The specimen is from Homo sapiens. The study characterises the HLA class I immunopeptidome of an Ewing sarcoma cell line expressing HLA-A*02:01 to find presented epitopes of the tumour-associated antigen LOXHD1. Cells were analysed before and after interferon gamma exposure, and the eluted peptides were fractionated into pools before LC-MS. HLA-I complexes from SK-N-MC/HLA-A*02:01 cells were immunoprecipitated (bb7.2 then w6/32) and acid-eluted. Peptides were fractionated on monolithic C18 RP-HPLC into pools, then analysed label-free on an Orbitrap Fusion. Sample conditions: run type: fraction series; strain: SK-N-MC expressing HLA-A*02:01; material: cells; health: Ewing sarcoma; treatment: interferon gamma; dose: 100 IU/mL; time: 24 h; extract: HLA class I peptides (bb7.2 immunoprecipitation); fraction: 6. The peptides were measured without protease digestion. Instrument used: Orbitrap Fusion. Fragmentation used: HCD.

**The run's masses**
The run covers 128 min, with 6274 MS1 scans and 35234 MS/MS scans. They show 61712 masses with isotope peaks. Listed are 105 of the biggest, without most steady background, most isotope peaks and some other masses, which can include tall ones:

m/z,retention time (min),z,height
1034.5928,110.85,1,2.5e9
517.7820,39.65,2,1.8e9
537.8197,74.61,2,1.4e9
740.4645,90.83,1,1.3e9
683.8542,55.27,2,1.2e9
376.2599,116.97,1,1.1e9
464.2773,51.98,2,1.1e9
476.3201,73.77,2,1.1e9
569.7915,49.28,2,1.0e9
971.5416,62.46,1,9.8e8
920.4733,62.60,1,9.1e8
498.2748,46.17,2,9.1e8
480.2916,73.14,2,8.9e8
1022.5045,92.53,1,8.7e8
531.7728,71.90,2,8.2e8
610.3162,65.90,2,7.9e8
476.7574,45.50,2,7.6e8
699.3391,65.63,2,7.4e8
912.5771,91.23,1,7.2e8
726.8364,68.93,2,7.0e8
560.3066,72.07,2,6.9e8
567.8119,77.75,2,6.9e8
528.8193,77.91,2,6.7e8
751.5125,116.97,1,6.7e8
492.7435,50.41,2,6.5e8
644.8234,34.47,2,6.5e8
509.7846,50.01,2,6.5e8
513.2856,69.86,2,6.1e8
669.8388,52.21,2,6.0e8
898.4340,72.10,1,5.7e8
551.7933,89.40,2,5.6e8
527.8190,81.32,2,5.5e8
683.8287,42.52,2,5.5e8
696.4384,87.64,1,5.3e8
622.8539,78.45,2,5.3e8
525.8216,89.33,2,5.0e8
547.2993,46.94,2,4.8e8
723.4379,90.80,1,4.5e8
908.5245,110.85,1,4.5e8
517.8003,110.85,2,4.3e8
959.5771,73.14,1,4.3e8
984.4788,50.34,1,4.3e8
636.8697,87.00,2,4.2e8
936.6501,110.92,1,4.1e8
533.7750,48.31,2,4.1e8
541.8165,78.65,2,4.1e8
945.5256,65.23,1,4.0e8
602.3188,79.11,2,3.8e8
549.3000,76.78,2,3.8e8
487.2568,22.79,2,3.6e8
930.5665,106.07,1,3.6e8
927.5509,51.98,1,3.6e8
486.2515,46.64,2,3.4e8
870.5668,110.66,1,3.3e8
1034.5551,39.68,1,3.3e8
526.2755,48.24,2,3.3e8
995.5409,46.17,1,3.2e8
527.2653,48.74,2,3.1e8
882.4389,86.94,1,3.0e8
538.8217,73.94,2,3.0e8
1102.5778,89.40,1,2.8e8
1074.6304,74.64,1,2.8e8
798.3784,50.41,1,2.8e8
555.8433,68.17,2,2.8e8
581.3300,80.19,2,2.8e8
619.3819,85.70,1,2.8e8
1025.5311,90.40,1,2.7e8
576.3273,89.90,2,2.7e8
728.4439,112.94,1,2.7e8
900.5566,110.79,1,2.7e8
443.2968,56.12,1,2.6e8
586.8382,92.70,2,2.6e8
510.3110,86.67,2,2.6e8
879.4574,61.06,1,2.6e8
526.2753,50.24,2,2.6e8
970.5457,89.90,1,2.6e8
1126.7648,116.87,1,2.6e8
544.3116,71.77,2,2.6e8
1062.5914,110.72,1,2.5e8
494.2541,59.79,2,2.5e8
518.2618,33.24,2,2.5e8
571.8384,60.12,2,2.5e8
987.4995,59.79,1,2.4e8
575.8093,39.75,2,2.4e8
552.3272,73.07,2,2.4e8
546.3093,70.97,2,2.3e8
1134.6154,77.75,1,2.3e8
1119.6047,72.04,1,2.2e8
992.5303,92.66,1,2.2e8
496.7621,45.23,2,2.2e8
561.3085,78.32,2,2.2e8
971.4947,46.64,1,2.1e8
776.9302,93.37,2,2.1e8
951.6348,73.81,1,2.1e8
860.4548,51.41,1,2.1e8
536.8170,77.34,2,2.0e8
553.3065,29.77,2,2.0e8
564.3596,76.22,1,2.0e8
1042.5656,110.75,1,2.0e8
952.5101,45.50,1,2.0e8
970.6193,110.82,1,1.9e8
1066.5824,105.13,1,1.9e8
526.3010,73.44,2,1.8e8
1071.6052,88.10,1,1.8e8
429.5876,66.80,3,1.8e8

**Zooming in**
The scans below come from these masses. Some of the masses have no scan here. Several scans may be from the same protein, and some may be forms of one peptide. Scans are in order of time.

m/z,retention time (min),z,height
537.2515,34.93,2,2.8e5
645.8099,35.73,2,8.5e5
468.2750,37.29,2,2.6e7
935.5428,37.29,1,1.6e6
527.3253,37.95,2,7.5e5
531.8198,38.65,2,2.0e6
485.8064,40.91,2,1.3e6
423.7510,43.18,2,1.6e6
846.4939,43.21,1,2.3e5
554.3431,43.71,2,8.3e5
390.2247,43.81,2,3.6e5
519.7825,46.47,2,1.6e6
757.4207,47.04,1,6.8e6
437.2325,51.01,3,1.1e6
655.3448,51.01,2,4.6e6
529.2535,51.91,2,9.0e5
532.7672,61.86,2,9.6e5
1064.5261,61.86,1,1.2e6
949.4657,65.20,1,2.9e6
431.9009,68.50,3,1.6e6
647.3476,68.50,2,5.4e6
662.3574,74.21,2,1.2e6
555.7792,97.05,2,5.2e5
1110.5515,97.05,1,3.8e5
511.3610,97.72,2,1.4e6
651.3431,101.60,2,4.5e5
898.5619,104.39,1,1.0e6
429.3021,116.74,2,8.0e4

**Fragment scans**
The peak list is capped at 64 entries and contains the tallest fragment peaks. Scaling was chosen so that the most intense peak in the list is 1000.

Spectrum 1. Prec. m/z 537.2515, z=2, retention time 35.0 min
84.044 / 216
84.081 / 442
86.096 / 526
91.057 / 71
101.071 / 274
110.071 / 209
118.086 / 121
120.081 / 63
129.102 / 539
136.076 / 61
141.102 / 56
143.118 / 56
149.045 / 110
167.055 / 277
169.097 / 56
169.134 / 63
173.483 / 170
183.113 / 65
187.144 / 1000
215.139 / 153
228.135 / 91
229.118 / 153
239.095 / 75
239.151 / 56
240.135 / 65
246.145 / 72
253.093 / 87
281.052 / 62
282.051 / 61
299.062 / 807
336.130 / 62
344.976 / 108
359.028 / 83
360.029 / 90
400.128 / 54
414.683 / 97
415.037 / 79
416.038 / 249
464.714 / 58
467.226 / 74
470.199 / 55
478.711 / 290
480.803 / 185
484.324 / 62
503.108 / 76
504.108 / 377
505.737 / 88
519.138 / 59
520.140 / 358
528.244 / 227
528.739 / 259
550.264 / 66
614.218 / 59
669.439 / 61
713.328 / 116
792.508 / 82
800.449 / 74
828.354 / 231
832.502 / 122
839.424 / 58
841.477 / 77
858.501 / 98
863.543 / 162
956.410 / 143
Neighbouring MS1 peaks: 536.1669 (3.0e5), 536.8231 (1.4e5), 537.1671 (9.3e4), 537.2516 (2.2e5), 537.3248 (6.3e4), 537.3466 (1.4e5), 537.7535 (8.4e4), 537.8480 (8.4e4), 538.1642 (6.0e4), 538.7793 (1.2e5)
Suggested sequence: TLDHM(ox)VDQV
Confidence in the match: 99%
Source protein: Kynurenine formamidase (AFMID, Q63HM1)
Ions assigned:
m/z 187.144: a_2
m/z 86.096: L/I immonium
m/z 478.711: b_8^2
m/z 101.071: Q immonium
m/z 528.739: p-17^2
m/z 828.354: b_7
m/z 528.244: p-18^2
m/z 84.044: Q-17 immonium
m/z 110.071: H immonium
m/z 215.139: b_2
m/z 229.118: y_2-17
m/z 956.410: b_8
m/z 118.086: y_1
m/z 713.328: b_6
m/z 414.683: b_7^2
m/z 228.135: y_2-18
m/z 467.226: b_4
m/z 246.145: y_2
m/z 550.264: b_5-64
m/z 470.199: b_8-17^2
m/z 400.128: int DHM(ox)

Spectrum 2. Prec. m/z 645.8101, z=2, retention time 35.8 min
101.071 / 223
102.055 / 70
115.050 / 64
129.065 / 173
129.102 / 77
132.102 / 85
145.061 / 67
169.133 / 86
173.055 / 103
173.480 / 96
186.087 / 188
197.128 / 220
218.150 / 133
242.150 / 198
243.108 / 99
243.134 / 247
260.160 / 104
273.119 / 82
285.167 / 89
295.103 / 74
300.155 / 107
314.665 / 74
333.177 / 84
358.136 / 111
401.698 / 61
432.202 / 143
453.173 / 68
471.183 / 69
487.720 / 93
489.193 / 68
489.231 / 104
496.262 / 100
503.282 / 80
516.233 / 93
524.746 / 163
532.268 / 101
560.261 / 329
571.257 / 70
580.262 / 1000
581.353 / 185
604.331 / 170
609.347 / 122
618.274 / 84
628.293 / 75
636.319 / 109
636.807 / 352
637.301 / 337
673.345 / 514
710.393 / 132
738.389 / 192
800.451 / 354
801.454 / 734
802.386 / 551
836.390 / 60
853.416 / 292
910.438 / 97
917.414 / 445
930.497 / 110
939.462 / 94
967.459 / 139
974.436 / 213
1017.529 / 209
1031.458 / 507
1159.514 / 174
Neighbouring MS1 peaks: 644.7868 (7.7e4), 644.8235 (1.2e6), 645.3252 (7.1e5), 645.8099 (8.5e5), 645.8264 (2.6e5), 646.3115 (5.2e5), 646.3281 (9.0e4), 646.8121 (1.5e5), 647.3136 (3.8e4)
Suggested sequence: RQM(ox)QLEDGGQL
Confidence in the match: 99%
Source protein: Ribosome biogenesis protein SLX9 homolog (SLX9, Q9NSI2)
Ions assigned:
m/z 580.262: b_10^2
m/z 802.386: b_6
m/z 673.345: b_5
m/z 1031.458: b_9
m/z 917.414: b_7
m/z 636.807: p-18^2
m/z 637.301: p-17^2
m/z 560.261: b_4
m/z 853.416: b_7-64
m/z 243.134: y_2-17
m/z 101.071: Q immonium
m/z 974.436: b_8
m/z 242.150: y_2-18
m/z 738.389: b_6-64
m/z 186.087: int GQ
m/z 1159.514: b_10
m/z 432.202: b_3
m/z 967.459: b_9-64
m/z 609.347: b_5-64
m/z 358.136: int DGGQ
m/z 300.155: y_3-17
m/z 489.231: y_5
m/z 260.160: y_2
m/z 173.055: int DG
m/z 532.268: a_4
m/z 496.262: b_4-64
m/z 243.108: int GGQ
m/z 910.438: b_8-64
m/z 516.233: b_9^2
m/z 487.720: b_8^2
m/z 285.167: b_2
m/z 132.102: y_1
m/z 618.274: y_6
m/z 102.055: E immonium
m/z 571.257: b_10-18^2
m/z 145.061: int DG-28
m/z 115.050: int GG
m/z 401.698: b_6^2

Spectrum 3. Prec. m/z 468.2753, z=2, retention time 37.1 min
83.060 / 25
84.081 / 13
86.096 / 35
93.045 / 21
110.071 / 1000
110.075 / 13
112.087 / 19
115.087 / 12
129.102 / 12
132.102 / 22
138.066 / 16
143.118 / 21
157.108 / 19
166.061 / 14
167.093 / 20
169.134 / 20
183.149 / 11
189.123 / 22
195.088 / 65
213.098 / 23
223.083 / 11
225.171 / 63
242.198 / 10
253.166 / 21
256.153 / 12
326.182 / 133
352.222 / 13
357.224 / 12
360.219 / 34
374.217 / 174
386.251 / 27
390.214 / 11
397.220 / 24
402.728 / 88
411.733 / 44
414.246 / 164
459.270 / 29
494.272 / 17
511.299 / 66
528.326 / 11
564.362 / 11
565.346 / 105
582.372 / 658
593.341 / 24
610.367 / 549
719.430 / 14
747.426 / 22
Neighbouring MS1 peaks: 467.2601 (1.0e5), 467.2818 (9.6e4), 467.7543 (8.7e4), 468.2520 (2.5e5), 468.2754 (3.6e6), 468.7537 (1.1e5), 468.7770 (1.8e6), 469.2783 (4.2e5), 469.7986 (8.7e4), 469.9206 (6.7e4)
Suggested sequence: RLSGPVHGL
Confidence in the match: 99%
Source protein: WD repeat-containing protein 46 (WDR46, O15213)
Ions assigned:
m/z 110.071: H immonium
m/z 582.372: a_6
m/z 610.367: b_6
m/z 374.217: b_7^2
m/z 414.246: b_4
m/z 326.182: y_3
m/z 402.728: b_8^2
m/z 511.299: b_5
m/z 195.088: int HG
m/z 86.096: L/I immonium
m/z 459.270: p-18^2
m/z 386.251: a_4
m/z 397.220: b_4-17
m/z 593.341: b_6-17
m/z 132.102: y_1
m/z 189.123: y_2
m/z 747.426: b_7
m/z 253.166: b_2-17
m/z 167.093: int HG-28
m/z 112.087: R-17 immonium
m/z 494.272: b_5-17
m/z 719.430: a_7
m/z 256.153: b_5^2
m/z 357.224: b_3
m/z 242.198: a_2

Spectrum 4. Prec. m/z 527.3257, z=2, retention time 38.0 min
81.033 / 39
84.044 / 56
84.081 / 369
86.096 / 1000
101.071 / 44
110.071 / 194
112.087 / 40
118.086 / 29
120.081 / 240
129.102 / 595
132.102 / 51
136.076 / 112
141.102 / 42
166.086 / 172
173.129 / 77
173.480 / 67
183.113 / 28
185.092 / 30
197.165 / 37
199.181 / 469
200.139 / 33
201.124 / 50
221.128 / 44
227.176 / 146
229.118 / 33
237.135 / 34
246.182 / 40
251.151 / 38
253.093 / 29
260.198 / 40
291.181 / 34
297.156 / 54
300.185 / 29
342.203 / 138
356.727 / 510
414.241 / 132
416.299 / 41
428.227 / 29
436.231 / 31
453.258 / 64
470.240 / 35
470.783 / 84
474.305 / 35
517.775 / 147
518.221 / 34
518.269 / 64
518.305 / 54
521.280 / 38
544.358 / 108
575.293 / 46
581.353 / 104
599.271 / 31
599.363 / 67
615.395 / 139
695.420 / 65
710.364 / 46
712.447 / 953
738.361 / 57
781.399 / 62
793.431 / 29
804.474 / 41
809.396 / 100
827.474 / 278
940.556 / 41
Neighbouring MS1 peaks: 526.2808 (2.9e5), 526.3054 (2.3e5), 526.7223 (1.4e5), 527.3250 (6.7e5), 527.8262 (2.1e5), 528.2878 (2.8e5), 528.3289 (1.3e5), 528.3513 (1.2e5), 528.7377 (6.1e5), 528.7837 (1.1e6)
Suggested sequence: LLDPAQRKL
Confidence in the match: 99%
Source protein: Zinc finger protein 230 (ZNF230, Q9UIE0) (or a close relative)
Ions assigned:
m/z 86.096: L/I immonium
m/z 712.447: y_6
m/z 356.727: y_6^2
m/z 199.181: a_2
m/z 84.081: K-17 immonium
m/z 827.474: y_7
m/z 227.176: b_2
m/z 615.395: y_5
m/z 342.203: b_3
m/z 414.241: y_7^2
m/z 544.358: y_4
m/z 581.353: int PAQRK
m/z 470.783: y_8^2
m/z 695.420: y_6-17
m/z 453.258: int PAQR
m/z 84.044: Q-17 immonium
m/z 297.156: int PAQ
m/z 132.102: y_1
m/z 201.124: int LD-28
m/z 101.071: Q immonium
m/z 940.556: y_8
m/z 416.299: y_3
m/z 112.087: R-17 immonium
m/z 260.198: y_2
m/z 229.118: int LD
Probable co-eluting peptide: RAAEFYAKV [z=2] - y_1 118.086, y_2 246.182, b_4 428.227, b_5 575.293, b_6 738.361, b_7 809.396

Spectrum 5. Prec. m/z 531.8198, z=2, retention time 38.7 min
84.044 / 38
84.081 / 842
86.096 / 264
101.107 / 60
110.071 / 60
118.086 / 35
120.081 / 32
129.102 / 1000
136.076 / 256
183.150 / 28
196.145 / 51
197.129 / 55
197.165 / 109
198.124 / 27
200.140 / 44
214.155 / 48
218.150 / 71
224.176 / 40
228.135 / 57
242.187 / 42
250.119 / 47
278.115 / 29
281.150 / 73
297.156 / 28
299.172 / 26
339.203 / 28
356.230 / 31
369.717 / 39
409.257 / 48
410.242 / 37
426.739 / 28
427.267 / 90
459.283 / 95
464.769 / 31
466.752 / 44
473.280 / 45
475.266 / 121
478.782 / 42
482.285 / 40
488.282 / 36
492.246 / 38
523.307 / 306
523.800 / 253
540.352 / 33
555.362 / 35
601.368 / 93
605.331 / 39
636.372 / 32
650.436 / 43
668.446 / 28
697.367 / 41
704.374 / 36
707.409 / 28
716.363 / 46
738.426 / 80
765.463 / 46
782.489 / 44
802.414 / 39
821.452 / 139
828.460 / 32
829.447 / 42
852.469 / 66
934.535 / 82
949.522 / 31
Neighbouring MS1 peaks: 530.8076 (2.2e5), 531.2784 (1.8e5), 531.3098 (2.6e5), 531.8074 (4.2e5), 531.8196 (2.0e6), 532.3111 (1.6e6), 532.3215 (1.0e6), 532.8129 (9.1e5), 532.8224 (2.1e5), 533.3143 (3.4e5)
Suggested sequence: KINAKLNYV
Confidence in the match: 99%
Source protein: Probable ATP-dependent RNA helicase DDX46 (DDX46, Q7L014)
Ions assigned:
m/z 84.081: K-17 immonium
m/z 523.307: p-17^2
m/z 86.096: L/I immonium
m/z 136.076: Y immonium
m/z 821.452: y_7
m/z 427.267: b_4
m/z 934.535: y_8
m/z 281.150: y_2
m/z 101.107: a_1
m/z 409.257: b_4-18
m/z 765.463: b_7-17
m/z 473.280: b_8^2
m/z 782.489: b_7
m/z 650.436: b_6-18
m/z 242.187: b_2
m/z 224.176: b_2-18
m/z 410.242: b_4-17
m/z 555.362: b_5
m/z 118.086: y_1
m/z 636.372: y_5
m/z 464.769: b_8-17^2
m/z 356.230: b_3
m/z 339.203: b_3-17
m/z 668.446: b_6
m/z 707.409: y_6
m/z 299.172: int INA

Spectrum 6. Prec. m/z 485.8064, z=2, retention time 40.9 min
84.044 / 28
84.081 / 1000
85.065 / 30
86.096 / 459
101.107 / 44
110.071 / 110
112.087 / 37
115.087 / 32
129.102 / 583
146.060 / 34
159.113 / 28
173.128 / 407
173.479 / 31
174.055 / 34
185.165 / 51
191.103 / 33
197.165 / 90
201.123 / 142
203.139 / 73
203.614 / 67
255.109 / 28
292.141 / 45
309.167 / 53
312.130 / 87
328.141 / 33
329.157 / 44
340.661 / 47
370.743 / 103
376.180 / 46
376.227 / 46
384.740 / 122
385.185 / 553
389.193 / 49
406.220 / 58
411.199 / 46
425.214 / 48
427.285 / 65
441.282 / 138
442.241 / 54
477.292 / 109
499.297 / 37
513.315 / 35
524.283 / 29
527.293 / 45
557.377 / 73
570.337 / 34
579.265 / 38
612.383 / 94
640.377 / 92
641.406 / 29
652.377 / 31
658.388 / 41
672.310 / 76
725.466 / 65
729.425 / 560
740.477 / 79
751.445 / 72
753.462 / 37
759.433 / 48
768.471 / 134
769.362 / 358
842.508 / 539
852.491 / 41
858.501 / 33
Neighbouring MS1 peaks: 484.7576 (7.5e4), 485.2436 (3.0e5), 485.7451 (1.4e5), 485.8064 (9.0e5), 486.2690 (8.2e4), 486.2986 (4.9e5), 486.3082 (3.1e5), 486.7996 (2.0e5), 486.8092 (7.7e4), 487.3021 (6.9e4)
Suggested sequence: KLGDRVVIA
Confidence in the match: 99%
Source protein: CAP-Gly domain-containing linker protein 4 (CLIP4, Q8N3C7)
Ions assigned:
m/z 84.081: K-17 immonium
m/z 729.425: y_7
m/z 842.508: y_8
m/z 86.096: L/I immonium
m/z 441.282: b_8^2
m/z 768.471: b_7
m/z 384.740: b_7^2
m/z 477.292: p-17^2
m/z 740.477: a_7
m/z 557.377: y_5
m/z 203.139: y_2
m/z 751.445: b_7-17
m/z 442.241: int LGDR
m/z 376.227: b_7-17^2
m/z 101.107: a_1
m/z 329.157: int GDR
m/z 112.087: R-17 immonium
m/z 570.337: b_5
m/z 652.377: b_6-17

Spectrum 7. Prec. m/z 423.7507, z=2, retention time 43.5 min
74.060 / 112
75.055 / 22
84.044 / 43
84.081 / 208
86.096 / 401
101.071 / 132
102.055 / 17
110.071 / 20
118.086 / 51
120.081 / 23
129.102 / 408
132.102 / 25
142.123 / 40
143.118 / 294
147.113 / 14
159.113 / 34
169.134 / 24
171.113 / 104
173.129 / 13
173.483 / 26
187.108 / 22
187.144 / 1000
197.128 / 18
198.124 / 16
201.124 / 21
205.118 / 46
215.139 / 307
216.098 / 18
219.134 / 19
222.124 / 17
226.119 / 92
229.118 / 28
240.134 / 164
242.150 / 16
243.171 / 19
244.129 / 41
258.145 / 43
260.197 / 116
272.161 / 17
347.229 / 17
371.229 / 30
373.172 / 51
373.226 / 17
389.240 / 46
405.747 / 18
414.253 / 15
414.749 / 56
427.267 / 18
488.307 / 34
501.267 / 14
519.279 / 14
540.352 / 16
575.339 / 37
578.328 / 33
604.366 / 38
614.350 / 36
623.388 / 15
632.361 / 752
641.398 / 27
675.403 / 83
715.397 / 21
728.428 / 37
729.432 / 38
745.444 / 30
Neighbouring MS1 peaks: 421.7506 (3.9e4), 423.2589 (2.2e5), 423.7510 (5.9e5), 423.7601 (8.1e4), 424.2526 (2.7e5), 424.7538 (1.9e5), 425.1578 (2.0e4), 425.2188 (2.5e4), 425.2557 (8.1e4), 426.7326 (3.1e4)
Suggested sequence: TLGSVEKL
Confidence in the match: 99%
Source protein: TBC1 domain family member 10B (TBC1D10B, Q4KMP7)
Ions assigned:
m/z 187.144: a_2
m/z 632.361: y_6
m/z 86.096: L/I immonium
m/z 215.139: b_2
m/z 84.081: K-17 immonium
m/z 240.134: int EK-18
m/z 260.197: y_2
m/z 74.060: a_1
m/z 226.119: int GSV-18
m/z 414.749: p-18^2
m/z 373.172: int GSVE
m/z 389.240: y_3
m/z 84.044: E-18 immonium
m/z 258.145: int EK
m/z 244.129: int GSV
m/z 575.339: y_5
m/z 614.350: y_6-18
m/z 488.307: y_4
m/z 159.113: int SV-28
m/z 745.444: y_7
m/z 371.229: y_3-18
m/z 229.118: int VE
m/z 132.102: y_1
m/z 187.108: int SV
m/z 715.397: b_7
m/z 201.124: int VE-28
m/z 243.171: y_2-17
m/z 197.128: b_2-18
m/z 272.161: b_3
m/z 102.055: E immonium
m/z 373.226: y_7^2
Probable co-eluting peptide: GIAGSLKTV [z=2] - y_1 118.086, b_2 171.113, y_2 219.134, b_3 242.150, y_3 347.229, y_6 604.366, y_7 675.403, b_8 728.428

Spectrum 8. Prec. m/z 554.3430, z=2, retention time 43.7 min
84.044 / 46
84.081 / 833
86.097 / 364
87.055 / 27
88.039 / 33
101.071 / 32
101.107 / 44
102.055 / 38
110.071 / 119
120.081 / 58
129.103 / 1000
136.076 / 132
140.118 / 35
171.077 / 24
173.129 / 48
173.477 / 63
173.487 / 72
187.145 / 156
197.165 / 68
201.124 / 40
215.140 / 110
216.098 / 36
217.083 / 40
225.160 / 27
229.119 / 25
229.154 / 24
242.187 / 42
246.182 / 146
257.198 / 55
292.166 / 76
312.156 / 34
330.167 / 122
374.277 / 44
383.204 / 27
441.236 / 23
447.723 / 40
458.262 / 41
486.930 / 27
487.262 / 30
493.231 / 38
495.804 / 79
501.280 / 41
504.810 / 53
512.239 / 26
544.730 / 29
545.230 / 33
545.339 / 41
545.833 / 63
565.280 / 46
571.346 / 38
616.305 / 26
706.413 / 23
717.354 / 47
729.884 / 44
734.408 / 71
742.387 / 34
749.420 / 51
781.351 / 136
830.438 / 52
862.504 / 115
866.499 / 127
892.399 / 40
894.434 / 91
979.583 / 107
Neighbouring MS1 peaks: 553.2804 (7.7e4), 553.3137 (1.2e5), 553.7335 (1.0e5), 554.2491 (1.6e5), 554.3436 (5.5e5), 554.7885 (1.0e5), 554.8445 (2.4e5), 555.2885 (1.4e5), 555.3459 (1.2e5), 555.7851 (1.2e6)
Suggested sequence: KLTDLYKKV
Confidence in the match: 99%
Source protein: Cryptochrome-1 (CRY1, Q16526)
Ions assigned:
m/z 84.081: K-17 immonium
m/z 86.097: L/I immonium
m/z 246.182: y_2
m/z 136.076: Y immonium
m/z 866.499: y_7
m/z 330.167: int LTD
m/z 862.504: b_7
m/z 979.583: y_8
m/z 495.804: b_8^2
m/z 734.408: b_6
m/z 545.833: p-17^2
m/z 101.107: a_1
m/z 374.277: y_3
m/z 242.187: b_2
m/z 545.339: p-18^2
m/z 458.262: b_4
m/z 571.346: b_5
m/z 493.231: int TDLY
m/z 312.156: int LTD-18
m/z 88.039: D immonium
m/z 225.160: b_2-17
m/z 229.154: y_2-17
m/z 441.236: b_4-17
m/z 706.413: a_6

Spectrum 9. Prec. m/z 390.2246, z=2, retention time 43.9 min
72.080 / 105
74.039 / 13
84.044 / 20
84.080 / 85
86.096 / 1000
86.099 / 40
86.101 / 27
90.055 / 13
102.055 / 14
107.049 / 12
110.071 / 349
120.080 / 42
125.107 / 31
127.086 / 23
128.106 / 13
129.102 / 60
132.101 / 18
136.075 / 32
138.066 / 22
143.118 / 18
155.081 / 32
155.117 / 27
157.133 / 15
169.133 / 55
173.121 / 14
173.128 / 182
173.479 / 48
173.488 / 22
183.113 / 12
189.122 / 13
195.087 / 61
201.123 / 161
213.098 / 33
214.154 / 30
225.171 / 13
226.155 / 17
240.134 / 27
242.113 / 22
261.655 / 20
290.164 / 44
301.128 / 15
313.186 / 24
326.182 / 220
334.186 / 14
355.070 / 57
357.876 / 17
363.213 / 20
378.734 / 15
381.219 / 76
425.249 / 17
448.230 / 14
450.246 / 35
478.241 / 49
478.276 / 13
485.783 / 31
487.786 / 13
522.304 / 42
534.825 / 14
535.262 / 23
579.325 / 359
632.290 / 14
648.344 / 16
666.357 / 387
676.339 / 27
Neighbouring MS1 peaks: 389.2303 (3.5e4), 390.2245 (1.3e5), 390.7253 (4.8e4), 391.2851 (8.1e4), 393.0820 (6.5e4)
Against scan 3, this peptide measures about 156.10 Da lighter. Recurring here: scan 3's y_1, y_2 and y_3. Shifted by that mass: scan 3's b_3 to 201.123 (b_2 here).
Suggested sequence: LSGPVHGL
Confidence in the match: 99%
Source protein: WD repeat-containing protein 46 (WDR46, O15213)
Ions assigned:
m/z 86.096: L/I immonium
m/z 666.357: y_7
m/z 579.325: y_6
m/z 110.071: H immonium
m/z 326.182: y_3
m/z 173.128: a_2
m/z 201.123: b_2
m/z 72.080: V immonium
m/z 381.219: p-18^2
m/z 195.087: int HG
m/z 290.164: y_6^2
m/z 522.304: y_5
m/z 155.081: int GP
m/z 240.134: b_3-18
m/z 127.086: int GP-28
m/z 242.113: int SGP
m/z 261.655: y_5^2
m/z 132.101: y_1
m/z 425.249: y_4
m/z 648.344: b_7
m/z 334.186: int PVH
m/z 189.122: y_2
m/z 183.113: b_2-18

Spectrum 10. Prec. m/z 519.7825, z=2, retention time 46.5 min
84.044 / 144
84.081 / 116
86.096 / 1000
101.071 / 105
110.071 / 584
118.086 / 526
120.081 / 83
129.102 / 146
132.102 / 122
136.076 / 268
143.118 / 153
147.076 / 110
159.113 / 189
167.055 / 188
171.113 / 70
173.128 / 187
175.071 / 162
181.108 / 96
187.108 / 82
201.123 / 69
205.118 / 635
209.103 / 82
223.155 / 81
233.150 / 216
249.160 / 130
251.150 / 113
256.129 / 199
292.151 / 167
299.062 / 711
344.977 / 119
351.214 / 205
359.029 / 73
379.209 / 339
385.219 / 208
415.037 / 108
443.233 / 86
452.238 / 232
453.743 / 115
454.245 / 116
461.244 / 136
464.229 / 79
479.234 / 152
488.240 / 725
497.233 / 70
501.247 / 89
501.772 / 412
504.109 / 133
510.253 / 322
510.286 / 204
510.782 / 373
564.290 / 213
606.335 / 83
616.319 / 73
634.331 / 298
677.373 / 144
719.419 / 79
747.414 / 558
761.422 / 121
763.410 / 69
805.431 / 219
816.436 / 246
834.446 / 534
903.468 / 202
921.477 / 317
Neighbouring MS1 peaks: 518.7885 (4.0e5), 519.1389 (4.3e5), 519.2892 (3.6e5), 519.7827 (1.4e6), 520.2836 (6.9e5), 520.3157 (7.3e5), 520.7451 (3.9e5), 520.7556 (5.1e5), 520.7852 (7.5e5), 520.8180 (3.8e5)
Suggested sequence: GIAHPSALSSV
Confidence in the match: 99%
Source protein: Piezo-type mechanosensitive ion channel component 1 (PIEZO1, Q92508)
Ions assigned:
m/z 86.096: L/I immonium
m/z 205.118: y_2
m/z 110.071: H immonium
m/z 747.414: b_8
m/z 834.446: b_9
m/z 118.086: y_1
m/z 510.782: p-18^2
m/z 379.209: b_4
m/z 921.477: b_10
m/z 634.331: b_7
m/z 816.436: b_9-18
m/z 452.238: b_10-18^2
m/z 351.214: a_4
m/z 903.468: b_10-18
m/z 256.129: int PSA
m/z 173.128: int LS-28
m/z 292.151: y_3
m/z 175.071: int SS
m/z 143.118: a_2
m/z 461.244: b_10^2
m/z 147.076: int SS-28
m/z 181.108: int AH-28
m/z 606.335: a_7
m/z 209.103: int AH
m/z 187.108: y_2-18
m/z 719.419: a_8
m/z 616.319: b_7-18
m/z 171.113: b_2
m/z 201.123: int LS

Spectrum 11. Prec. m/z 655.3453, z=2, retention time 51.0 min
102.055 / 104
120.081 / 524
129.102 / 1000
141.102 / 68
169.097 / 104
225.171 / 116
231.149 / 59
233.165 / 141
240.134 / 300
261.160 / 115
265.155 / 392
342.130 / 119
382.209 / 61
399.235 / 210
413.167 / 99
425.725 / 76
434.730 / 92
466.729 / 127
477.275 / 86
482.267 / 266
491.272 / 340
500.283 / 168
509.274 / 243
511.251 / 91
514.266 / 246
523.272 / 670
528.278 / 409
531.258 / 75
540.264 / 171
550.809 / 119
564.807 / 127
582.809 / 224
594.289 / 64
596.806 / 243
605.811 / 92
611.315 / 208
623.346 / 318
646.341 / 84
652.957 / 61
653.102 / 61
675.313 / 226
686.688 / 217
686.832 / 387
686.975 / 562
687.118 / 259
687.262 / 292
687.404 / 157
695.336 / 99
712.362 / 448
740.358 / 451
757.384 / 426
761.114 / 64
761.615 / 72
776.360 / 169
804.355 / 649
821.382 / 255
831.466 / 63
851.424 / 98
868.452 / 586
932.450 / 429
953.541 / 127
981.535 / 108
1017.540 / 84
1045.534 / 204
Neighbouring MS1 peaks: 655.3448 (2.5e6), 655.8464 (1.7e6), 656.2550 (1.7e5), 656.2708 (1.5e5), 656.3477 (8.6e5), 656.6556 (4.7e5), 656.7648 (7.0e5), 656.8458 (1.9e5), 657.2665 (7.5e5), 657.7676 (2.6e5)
Suggested sequence: RLEEM(ox)EKIFV
Confidence in the match: 99%
Source protein: Cap-specific mRNA (nucleoside-2'-O-)-methyltransferase 1 (CMTR1, Q8N1G2)
Ions assigned:
m/z 523.272: b_8^2
m/z 804.355: b_6
m/z 868.452: b_7-64
m/z 120.081: F immonium
m/z 740.358: b_6-64
m/z 932.450: b_7
m/z 528.278: b_4
m/z 265.155: y_2
m/z 623.346: p-64^2
m/z 514.266: b_8-18^2
m/z 596.806: b_9^2
m/z 675.313: b_5
m/z 399.235: b_3
m/z 611.315: b_5-64
m/z 1045.534: b_8
m/z 776.360: a_6
m/z 500.283: a_4
m/z 466.729: b_7^2
m/z 981.535: b_8-64
m/z 102.055: E immonium
m/z 511.251: b_4-17
m/z 1017.540: a_8
m/z 646.341: p-18^2
m/z 382.209: b_3-17

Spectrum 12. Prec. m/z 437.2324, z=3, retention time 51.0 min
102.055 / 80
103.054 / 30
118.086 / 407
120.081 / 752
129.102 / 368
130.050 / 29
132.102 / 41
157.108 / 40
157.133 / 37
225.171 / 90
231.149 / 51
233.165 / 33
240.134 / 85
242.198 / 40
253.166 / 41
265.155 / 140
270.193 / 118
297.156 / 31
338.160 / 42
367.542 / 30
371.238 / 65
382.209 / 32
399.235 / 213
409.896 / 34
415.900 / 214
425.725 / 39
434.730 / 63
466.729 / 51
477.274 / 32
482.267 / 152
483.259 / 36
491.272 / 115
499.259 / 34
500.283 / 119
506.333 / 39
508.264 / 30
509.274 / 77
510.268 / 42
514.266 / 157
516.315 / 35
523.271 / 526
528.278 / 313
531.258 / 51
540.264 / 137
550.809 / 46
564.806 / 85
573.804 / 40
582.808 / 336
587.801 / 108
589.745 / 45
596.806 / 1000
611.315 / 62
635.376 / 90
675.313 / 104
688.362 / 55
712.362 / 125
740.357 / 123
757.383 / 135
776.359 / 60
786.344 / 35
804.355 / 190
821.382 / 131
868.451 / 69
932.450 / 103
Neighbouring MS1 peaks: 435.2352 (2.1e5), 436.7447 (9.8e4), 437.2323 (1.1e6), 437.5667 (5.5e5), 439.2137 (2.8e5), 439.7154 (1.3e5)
The same neutral mass as scan 11, in a different charge state and at about the same time. Recurring here: that scan's b_4, b_5, b_6, b_7, b_7^2, b_8^2, b_9^2 and y_2.
Suggested sequence: RLEEM(ox)EKIFV
Confidence in the match: 99%
Source protein: Cap-specific mRNA (nucleoside-2'-O-)-methyltransferase 1 (CMTR1, Q8N1G2)
Ions assigned:
m/z 596.806: b_9^2
m/z 120.081: F immonium
m/z 523.271: b_8^2
m/z 118.086: y_1
m/z 528.278: b_4
m/z 415.900: p-64^3
m/z 399.235: b_3
m/z 804.355: b_6
m/z 514.266: b_8-18^2
m/z 265.155: y_2
m/z 740.357: b_6-64
m/z 500.283: a_4
m/z 270.193: b_2
m/z 587.801: b_9-18^2
m/z 675.313: b_5
m/z 932.450: b_7
m/z 635.376: y_5
m/z 102.055: E immonium
m/z 868.451: b_7-64
m/z 371.238: a_3
m/z 611.315: b_5-64
m/z 776.359: a_6
m/z 466.729: b_7^2
m/z 338.160: b_5^2
m/z 510.268: b_4-18
m/z 253.166: b_2-17
m/z 242.198: a_2
m/z 506.333: y_4
m/z 786.344: b_6-18
m/z 382.209: b_3-17

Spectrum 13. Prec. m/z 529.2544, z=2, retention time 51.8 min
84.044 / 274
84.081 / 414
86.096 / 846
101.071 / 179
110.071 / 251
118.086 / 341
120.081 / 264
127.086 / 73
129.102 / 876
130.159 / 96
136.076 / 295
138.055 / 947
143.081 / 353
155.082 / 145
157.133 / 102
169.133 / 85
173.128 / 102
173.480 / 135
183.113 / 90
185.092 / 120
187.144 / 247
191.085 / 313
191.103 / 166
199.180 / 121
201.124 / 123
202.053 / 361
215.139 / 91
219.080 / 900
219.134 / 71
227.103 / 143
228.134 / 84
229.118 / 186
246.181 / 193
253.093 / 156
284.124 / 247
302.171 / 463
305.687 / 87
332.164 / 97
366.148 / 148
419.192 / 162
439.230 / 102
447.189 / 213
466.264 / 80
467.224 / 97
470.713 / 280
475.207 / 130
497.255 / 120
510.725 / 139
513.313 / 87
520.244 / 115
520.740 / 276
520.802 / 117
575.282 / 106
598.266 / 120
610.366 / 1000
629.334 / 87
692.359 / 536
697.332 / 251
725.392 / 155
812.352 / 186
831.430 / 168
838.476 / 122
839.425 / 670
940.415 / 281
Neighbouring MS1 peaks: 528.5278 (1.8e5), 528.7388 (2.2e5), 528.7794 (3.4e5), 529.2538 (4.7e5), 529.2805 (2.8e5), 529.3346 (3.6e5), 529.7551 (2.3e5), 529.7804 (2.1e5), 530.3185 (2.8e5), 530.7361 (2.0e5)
Relative to scan 1, the neutral mass is about 15.99 Da lighter. Recurring here: that scan's b_2, b_4 and y_1. Shifted by that mass, divided by the ion's charge: scan 1's b_6 to 697.332, b_7 to 812.352, b_8 to 940.415, b_8^2 to 470.713.
Suggested sequence: TLDHMVDQV
Confidence in the match: 95%
Source protein: Kynurenine formamidase (AFMID, Q63HM1)
Ions assigned:
m/z 86.096: L/I immonium
m/z 302.171: a_3
m/z 118.086: y_1
m/z 940.415: b_8
m/z 470.713: b_8^2
m/z 520.740: p-17^2
m/z 84.044: Q-17 immonium
m/z 110.071: H immonium
m/z 697.332: b_6
m/z 187.144: a_2
m/z 229.118: y_2-17
m/z 812.352: b_7
m/z 101.071: Q immonium
m/z 598.266: b_5
m/z 520.244: p-18^2
m/z 439.230: a_4
m/z 467.224: b_4
m/z 215.139: b_2
m/z 228.134: y_2-18
Probable co-eluting peptide: SMIDPPRAAV [z=2] - b_2 219.080, b_3 332.164, b_4 447.189, y_5 513.313, y_6 610.366, y_7 725.392, y_8 838.476

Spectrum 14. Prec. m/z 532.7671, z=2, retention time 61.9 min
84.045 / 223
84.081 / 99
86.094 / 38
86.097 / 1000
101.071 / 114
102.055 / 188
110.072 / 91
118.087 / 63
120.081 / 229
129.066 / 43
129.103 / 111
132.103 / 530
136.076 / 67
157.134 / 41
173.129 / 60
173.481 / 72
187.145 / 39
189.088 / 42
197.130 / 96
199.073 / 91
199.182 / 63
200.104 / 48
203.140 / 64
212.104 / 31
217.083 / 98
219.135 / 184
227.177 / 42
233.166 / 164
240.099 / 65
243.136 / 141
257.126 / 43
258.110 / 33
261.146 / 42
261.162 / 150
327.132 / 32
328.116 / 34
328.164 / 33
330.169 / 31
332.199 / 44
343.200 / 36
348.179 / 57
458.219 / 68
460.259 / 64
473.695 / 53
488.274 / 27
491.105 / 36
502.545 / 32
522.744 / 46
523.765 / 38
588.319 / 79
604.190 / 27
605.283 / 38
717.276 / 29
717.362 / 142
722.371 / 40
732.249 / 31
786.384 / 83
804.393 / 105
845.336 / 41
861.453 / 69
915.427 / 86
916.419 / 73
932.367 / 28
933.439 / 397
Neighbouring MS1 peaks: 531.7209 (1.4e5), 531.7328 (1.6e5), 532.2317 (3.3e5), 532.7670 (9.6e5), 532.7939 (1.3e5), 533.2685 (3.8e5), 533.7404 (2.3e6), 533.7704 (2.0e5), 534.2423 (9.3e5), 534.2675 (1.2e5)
Suggested sequence: FLAQQESEI
Confidence in the match: 99%
Source protein: Clathrin light chain A (CLTA, P09496) (or a close relative)
Ions assigned:
m/z 86.097: L/I immonium
m/z 132.103: y_1
m/z 933.439: b_8
m/z 120.081: F immonium
m/z 84.045: E-18 immonium
m/z 102.055: E immonium
m/z 233.166: a_2
m/z 261.162: b_2
m/z 717.362: b_6
m/z 243.136: y_2-18
m/z 101.071: Q immonium
m/z 804.393: b_7
m/z 217.083: int ES
m/z 199.073: int ES-18
m/z 915.427: b_8-18
m/z 786.384: b_7-18
m/z 588.319: b_5
m/z 916.419: b_8-17
m/z 240.099: int QE-18
m/z 460.259: b_4
m/z 348.179: y_3
m/z 200.104: int AQ
m/z 332.199: b_3
m/z 257.126: int QQ
m/z 261.146: y_2
m/z 189.088: int ES-28
m/z 605.283: y_5
m/z 523.765: p-18^2
m/z 328.164: int AQQ
m/z 258.110: int QE
m/z 330.169: y_3-18

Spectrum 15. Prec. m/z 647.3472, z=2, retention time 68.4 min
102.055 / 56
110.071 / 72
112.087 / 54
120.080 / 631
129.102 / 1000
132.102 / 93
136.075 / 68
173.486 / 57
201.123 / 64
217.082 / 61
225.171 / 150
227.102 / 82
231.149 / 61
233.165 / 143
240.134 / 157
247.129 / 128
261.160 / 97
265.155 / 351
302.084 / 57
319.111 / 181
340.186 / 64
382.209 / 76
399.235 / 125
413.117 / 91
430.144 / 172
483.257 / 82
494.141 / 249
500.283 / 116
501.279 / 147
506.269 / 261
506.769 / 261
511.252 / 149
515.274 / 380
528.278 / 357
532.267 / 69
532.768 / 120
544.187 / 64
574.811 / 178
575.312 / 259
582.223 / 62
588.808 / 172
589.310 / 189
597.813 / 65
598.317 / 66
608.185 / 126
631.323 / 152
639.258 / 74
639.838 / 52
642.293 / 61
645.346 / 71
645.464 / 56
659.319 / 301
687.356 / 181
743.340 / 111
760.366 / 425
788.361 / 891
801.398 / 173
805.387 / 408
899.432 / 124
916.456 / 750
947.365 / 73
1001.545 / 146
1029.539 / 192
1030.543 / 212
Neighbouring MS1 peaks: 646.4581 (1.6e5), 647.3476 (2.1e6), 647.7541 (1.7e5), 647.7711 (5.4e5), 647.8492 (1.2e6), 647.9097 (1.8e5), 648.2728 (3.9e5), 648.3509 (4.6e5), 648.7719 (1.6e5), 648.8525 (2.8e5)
Compared with scan 12, the neutral mass is about 16.00 Da lighter. The peaks in common include scan 12's b_3, b_4 and y_2. Shifted by that mass, divided by the ion's charge: that scan's b_5 to 659.319, b_6 to 788.361, b_7 to 916.456, b_8^2 to 515.274, b_9^2 to 588.808.
Suggested sequence: RLEEMEKIFV
Confidence in the match: 99%
Source protein: Cap-specific mRNA (nucleoside-2'-O-)-methyltransferase 1 (CMTR1, Q8N1G2)
Ions assigned:
m/z 788.361: b_6
m/z 916.456: b_7
m/z 120.080: F immonium
m/z 760.366: a_6
m/z 515.274: b_8^2
m/z 528.278: b_4
m/z 265.155: y_2
m/z 659.319: b_5
m/z 506.769: b_8-18^2+i
m/z 506.269: b_8-18^2
m/z 1030.543: b_8+i
m/z 1029.539: b_8
m/z 589.310: b_9^2+i
m/z 588.808: b_9^2
m/z 631.323: a_5
m/z 511.252: b_4-17
m/z 1001.545: a_8
m/z 233.165: int IF-28
m/z 399.235: b_3
m/z 899.432: b_7-17
m/z 500.283: a_4
m/z 261.160: int IF
m/z 382.209: b_3-17
m/z 642.293: b_5-17
m/z 102.055: E immonium
m/z 112.087: R-17 immonium

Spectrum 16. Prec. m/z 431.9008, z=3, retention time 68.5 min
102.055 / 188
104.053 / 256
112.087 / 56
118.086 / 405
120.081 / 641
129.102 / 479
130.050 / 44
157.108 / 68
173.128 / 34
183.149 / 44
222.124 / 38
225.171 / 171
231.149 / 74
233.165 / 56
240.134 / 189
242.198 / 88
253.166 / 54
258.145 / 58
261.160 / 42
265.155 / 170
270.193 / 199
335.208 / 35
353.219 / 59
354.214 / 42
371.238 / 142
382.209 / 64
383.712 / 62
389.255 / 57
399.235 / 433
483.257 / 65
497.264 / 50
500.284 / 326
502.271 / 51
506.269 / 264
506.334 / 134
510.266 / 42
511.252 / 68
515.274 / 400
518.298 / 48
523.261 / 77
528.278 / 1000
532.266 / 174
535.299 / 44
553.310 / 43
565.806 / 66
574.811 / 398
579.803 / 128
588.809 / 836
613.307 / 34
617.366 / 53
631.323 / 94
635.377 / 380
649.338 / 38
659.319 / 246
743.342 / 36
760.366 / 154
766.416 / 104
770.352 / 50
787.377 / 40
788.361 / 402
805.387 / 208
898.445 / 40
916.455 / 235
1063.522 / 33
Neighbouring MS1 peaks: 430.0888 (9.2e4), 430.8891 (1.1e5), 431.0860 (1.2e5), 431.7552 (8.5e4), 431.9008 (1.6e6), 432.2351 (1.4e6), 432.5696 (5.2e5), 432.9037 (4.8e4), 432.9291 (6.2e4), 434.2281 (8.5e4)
The same neutral mass as scan 15, in a different charge state and at about the same time. Recurring here: scan 15's b_3, b_4, b_5, b_6, b_7, b_8^2, b_9^2 and y_2.
Suggested sequence: RLEEMEKIFV
Confidence in the match: 99%
Source protein: Cap-specific mRNA (nucleoside-2'-O-)-methyltransferase 1 (CMTR1, Q8N1G2)
Ions assigned:
m/z 528.278: b_4
m/z 588.809: b_9^2
m/z 120.081: F immonium
m/z 399.235: b_3
m/z 118.086: y_1
m/z 788.361: b_6
m/z 515.274: b_8^2
m/z 635.377: y_5
m/z 500.284: a_4
m/z 506.269: b_8-18^2
m/z 104.053: M immonium
m/z 659.319: b_5
m/z 916.455: b_7
m/z 270.193: b_2
m/z 240.134: int EK-18
m/z 102.055: E immonium
m/z 265.155: y_2
m/z 760.366: a_6
m/z 371.238: a_3
m/z 506.334: y_4
m/z 579.803: b_9-18^2
m/z 766.416: y_6
m/z 631.323: a_5
m/z 242.198: a_2
m/z 511.252: b_4-17
m/z 382.209: b_3-17
m/z 383.712: y_6^2
m/z 258.145: int EK
m/z 389.255: int KIF
m/z 112.087: R-17 immonium
m/z 233.165: int IF-28
m/z 253.166: b_2-17
m/z 617.366: y_5-18
m/z 502.271: int MEKI
m/z 770.352: b_6-18
m/z 518.298: int EKIF
m/z 261.160: int IF
m/z 510.266: b_4-18
m/z 898.445: b_7-18

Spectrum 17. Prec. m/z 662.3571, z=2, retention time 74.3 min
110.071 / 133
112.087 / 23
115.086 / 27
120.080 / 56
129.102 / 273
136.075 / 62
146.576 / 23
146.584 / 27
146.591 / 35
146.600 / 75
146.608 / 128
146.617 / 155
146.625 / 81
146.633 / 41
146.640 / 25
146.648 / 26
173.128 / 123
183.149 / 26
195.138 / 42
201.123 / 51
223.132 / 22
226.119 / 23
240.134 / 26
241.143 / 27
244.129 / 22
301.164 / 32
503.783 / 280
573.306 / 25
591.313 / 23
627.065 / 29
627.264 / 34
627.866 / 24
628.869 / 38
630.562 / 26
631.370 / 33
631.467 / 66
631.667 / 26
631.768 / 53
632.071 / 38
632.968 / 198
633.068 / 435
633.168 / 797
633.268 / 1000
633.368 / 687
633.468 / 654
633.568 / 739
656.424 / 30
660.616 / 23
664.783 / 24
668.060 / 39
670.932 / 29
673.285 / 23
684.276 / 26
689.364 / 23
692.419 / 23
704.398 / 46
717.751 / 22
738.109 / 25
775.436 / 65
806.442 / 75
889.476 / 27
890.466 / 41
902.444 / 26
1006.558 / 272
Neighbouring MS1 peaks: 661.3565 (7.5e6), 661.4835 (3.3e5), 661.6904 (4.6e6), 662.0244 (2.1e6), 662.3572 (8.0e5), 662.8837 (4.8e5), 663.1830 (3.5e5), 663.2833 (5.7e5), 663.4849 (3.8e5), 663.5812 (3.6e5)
Suggested sequence: unassigned

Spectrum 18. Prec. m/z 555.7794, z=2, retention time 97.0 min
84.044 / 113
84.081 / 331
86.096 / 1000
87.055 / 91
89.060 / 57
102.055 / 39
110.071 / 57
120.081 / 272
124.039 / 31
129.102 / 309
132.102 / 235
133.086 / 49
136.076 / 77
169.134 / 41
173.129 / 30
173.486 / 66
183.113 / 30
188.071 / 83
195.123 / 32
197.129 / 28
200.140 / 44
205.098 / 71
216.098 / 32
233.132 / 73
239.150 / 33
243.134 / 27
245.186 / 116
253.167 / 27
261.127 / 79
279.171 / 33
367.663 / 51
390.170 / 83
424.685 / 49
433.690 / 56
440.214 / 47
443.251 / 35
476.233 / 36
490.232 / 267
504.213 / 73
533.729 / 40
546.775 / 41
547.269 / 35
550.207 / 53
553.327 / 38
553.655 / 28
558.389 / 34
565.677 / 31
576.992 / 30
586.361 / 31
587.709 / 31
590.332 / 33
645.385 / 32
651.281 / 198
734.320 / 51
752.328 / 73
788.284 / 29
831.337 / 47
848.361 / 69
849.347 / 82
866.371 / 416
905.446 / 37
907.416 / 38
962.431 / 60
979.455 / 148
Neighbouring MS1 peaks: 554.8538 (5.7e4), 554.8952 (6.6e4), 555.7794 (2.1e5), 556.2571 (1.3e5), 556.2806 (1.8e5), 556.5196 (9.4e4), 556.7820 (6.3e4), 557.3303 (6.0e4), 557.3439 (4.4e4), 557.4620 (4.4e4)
Suggested sequence: M(ox)LENFTNLL
Confidence in the match: 99%
Source protein: Zinc finger protein 230 (ZNF230, Q9UIE0)
Ions assigned:
m/z 86.096: L/I immonium
m/z 866.371: b_7
m/z 120.081: F immonium
m/z 132.102: y_1
m/z 651.281: b_5
m/z 979.455: b_8
m/z 245.186: y_2
m/z 84.044: E-18 immonium
m/z 87.055: N immonium
m/z 390.170: b_3
m/z 849.347: b_7-17
m/z 261.127: b_2
m/z 752.328: b_6
m/z 504.213: b_4
m/z 233.132: a_2
m/z 848.361: b_7-18
m/z 962.431: b_8-17
m/z 734.320: b_6-18
m/z 440.214: b_4-64
m/z 546.775: p-18^2
m/z 102.055: E immonium
m/z 443.251: y_4-17
m/z 547.269: p-17^2
m/z 216.098: int TN
m/z 197.129: b_2-64
m/z 243.134: int LE

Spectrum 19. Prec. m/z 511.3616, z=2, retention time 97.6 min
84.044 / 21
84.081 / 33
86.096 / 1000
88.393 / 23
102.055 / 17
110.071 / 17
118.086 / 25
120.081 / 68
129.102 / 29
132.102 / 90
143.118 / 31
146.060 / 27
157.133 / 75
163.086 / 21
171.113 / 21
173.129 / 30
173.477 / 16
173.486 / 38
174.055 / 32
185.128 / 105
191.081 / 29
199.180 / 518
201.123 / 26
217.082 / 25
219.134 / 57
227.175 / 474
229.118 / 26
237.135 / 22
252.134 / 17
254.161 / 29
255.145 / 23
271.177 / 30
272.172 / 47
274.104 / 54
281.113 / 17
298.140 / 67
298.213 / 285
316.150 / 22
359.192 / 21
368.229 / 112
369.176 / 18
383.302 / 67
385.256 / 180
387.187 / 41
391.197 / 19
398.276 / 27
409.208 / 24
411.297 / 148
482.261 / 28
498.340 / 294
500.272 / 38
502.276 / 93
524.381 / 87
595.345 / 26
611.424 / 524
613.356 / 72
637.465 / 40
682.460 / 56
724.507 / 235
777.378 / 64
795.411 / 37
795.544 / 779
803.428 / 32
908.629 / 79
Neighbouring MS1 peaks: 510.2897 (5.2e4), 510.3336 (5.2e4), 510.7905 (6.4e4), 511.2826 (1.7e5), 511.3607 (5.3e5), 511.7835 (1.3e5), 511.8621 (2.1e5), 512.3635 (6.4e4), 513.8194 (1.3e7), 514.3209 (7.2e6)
Suggested sequence: ILAILIPRL
Confidence in the match: 50%
Could also be: LLAILIPRL (prob. 50%)
Mass alone cannot separate the I and L versions.
Source protein: Proton-coupled amino acid transporter 1 (SLC36A1, Q7Z2H8) (or a close relative)
Ions assigned, assuming the first:
m/z 86.096: L/I immonium
m/z 795.544: y_7
m/z 611.424: y_5
m/z 199.180: a_2
m/z 227.175: b_2
m/z 498.340: y_4
m/z 298.213: b_3
m/z 724.507: y_6
m/z 385.256: y_3
m/z 411.297: b_4
m/z 368.229: y_3-17
m/z 185.128: int LA
m/z 132.102: y_1
m/z 524.381: b_5
m/z 908.629: y_8
m/z 157.133: int LA-28
m/z 383.302: a_4
m/z 637.465: b_6
m/z 271.177: y_2-17
m/z 254.161: int PR
m/z 398.276: y_7^2

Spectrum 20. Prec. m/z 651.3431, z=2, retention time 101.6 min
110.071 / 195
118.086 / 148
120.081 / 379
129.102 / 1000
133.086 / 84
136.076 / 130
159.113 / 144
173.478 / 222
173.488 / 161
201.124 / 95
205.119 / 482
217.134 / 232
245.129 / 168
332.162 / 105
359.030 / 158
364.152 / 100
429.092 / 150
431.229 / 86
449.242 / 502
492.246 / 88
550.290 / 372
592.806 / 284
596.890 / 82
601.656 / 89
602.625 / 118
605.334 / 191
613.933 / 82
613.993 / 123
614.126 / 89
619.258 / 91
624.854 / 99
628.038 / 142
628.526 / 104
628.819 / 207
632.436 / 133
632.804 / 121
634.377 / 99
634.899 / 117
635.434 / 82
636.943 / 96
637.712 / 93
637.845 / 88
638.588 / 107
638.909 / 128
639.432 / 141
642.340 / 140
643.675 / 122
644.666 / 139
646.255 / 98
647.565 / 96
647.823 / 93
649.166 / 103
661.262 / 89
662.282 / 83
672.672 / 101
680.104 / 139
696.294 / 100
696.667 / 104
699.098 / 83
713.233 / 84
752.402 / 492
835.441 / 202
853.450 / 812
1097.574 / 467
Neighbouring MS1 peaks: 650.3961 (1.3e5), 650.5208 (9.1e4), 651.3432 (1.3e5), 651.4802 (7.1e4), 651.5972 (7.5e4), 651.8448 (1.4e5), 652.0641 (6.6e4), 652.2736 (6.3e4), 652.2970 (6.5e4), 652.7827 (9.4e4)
Suggested sequence: KTFDLFTPFSV
Confidence in the match: 99%
Source protein: Cap-specific mRNA (nucleoside-2'-O-)-methyltransferase 1 (CMTR1, Q8N1G2)
Ions assigned:
m/z 853.450: b_7
m/z 449.242: y_4
m/z 752.402: b_6
m/z 205.119: y_2
m/z 1097.574: b_9
m/z 120.081: F immonium
m/z 550.290: y_5
m/z 592.806: b_10^2
m/z 217.134: int PF-28
m/z 835.441: b_7-18
m/z 605.334: b_5
m/z 245.129: int PF
m/z 118.086: y_1
m/z 642.340: p-18^2
m/z 332.162: int PFS
m/z 364.152: int TFD
m/z 492.246: b_4
m/z 431.229: y_4-18

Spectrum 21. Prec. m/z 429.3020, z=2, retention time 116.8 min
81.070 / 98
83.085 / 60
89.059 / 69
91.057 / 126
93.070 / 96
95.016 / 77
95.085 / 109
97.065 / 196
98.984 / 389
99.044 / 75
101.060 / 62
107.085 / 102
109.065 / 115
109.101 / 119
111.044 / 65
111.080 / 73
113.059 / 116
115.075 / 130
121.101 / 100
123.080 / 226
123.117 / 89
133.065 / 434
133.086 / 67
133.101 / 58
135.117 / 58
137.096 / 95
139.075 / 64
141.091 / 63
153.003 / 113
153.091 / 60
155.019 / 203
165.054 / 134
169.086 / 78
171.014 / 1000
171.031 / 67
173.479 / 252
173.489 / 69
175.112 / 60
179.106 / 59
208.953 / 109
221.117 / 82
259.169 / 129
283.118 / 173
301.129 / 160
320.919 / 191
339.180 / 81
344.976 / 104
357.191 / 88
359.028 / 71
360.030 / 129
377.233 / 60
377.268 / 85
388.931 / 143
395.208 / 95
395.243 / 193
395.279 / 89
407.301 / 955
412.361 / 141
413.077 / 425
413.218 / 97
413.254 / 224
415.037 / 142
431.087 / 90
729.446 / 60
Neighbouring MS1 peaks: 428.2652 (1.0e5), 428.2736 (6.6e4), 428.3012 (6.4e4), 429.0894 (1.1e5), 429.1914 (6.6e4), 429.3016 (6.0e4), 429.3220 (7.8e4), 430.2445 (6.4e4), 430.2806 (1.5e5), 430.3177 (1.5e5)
Suggested sequence: none found

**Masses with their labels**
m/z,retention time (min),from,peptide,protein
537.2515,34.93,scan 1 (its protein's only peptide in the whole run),TLDHM(ox)VDQV,AFMID (rests on one peptide)
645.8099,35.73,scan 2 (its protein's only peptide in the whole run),RQM(ox)QLEDGGQL,SLX9 (rests on one peptide)
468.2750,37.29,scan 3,RLSGPVHGL,WDR46
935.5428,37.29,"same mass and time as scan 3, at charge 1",RLSGPVHGL,WDR46
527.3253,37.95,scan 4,LLDPAQRKL,ZNF230 (or a close relative)
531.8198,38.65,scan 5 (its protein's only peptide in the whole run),KINAKLNYV,DDX46 (rests on one peptide)
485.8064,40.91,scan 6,KLGDRVVIA,CLIP4
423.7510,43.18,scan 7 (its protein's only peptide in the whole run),TLGSVEKL,TBC1D10B (rests on one peptide)
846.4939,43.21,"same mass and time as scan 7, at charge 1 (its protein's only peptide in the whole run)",TLGSVEKL,TBC1D10B (rests on one peptide)
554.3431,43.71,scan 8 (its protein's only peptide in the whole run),KLTDLYKKV,CRY1 (rests on one peptide)
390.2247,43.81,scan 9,LSGPVHGL,WDR46
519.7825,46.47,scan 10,GIAHPSALSSV,PIEZO1
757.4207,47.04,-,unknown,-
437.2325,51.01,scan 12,RLEEM(ox)EKIFV,CMTR1
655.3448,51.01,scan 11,RLEEM(ox)EKIFV,CMTR1
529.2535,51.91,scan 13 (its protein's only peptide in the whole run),TLDHMVDQV,AFMID (rests on one peptide)
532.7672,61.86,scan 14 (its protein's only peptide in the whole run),FLAQQESEI,CLTA (or a close relative) (rests on one peptide)
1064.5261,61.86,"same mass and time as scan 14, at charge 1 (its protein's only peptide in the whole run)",FLAQQESEI,CLTA (or a close relative) (rests on one peptide)
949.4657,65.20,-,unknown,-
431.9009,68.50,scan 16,RLEEMEKIFV,CMTR1
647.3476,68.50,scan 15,RLEEMEKIFV,CMTR1
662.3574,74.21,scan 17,unknown,-
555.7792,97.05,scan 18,M(ox)LENFTNLL,ZNF230
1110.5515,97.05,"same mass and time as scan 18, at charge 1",M(ox)LENFTNLL,ZNF230
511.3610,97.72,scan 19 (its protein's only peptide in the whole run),ILAILIPRL (I or L uncertain),SLC36A1 (or a close relative) (rests on one peptide)
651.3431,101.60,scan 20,KTFDLFTPFSV,CMTR1
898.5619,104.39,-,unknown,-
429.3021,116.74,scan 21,unknown,-

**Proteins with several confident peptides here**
- Scans 3 and 9: 2 peptides of WD repeat-containing protein 46 (WDR46, O15213). These scans cover residues 445-453 of its 610 residues.
- Scans 4 and 18: 2 peptides of Zinc finger protein 230 (ZNF230, Q9UIE0). These scans cover residues 24-32 and 37-45 of its 474 residues. 1 of the peptides could also come from a close relative.
- Scans 11, 12, 15, 16 and 20: 2 peptides of Cap-specific mRNA (nucleoside-2'-O-)-methyltransferase 1 (CMTR1, Q8N1G2). These scans cover residues 404-414 and 708-717 of its 835 residues.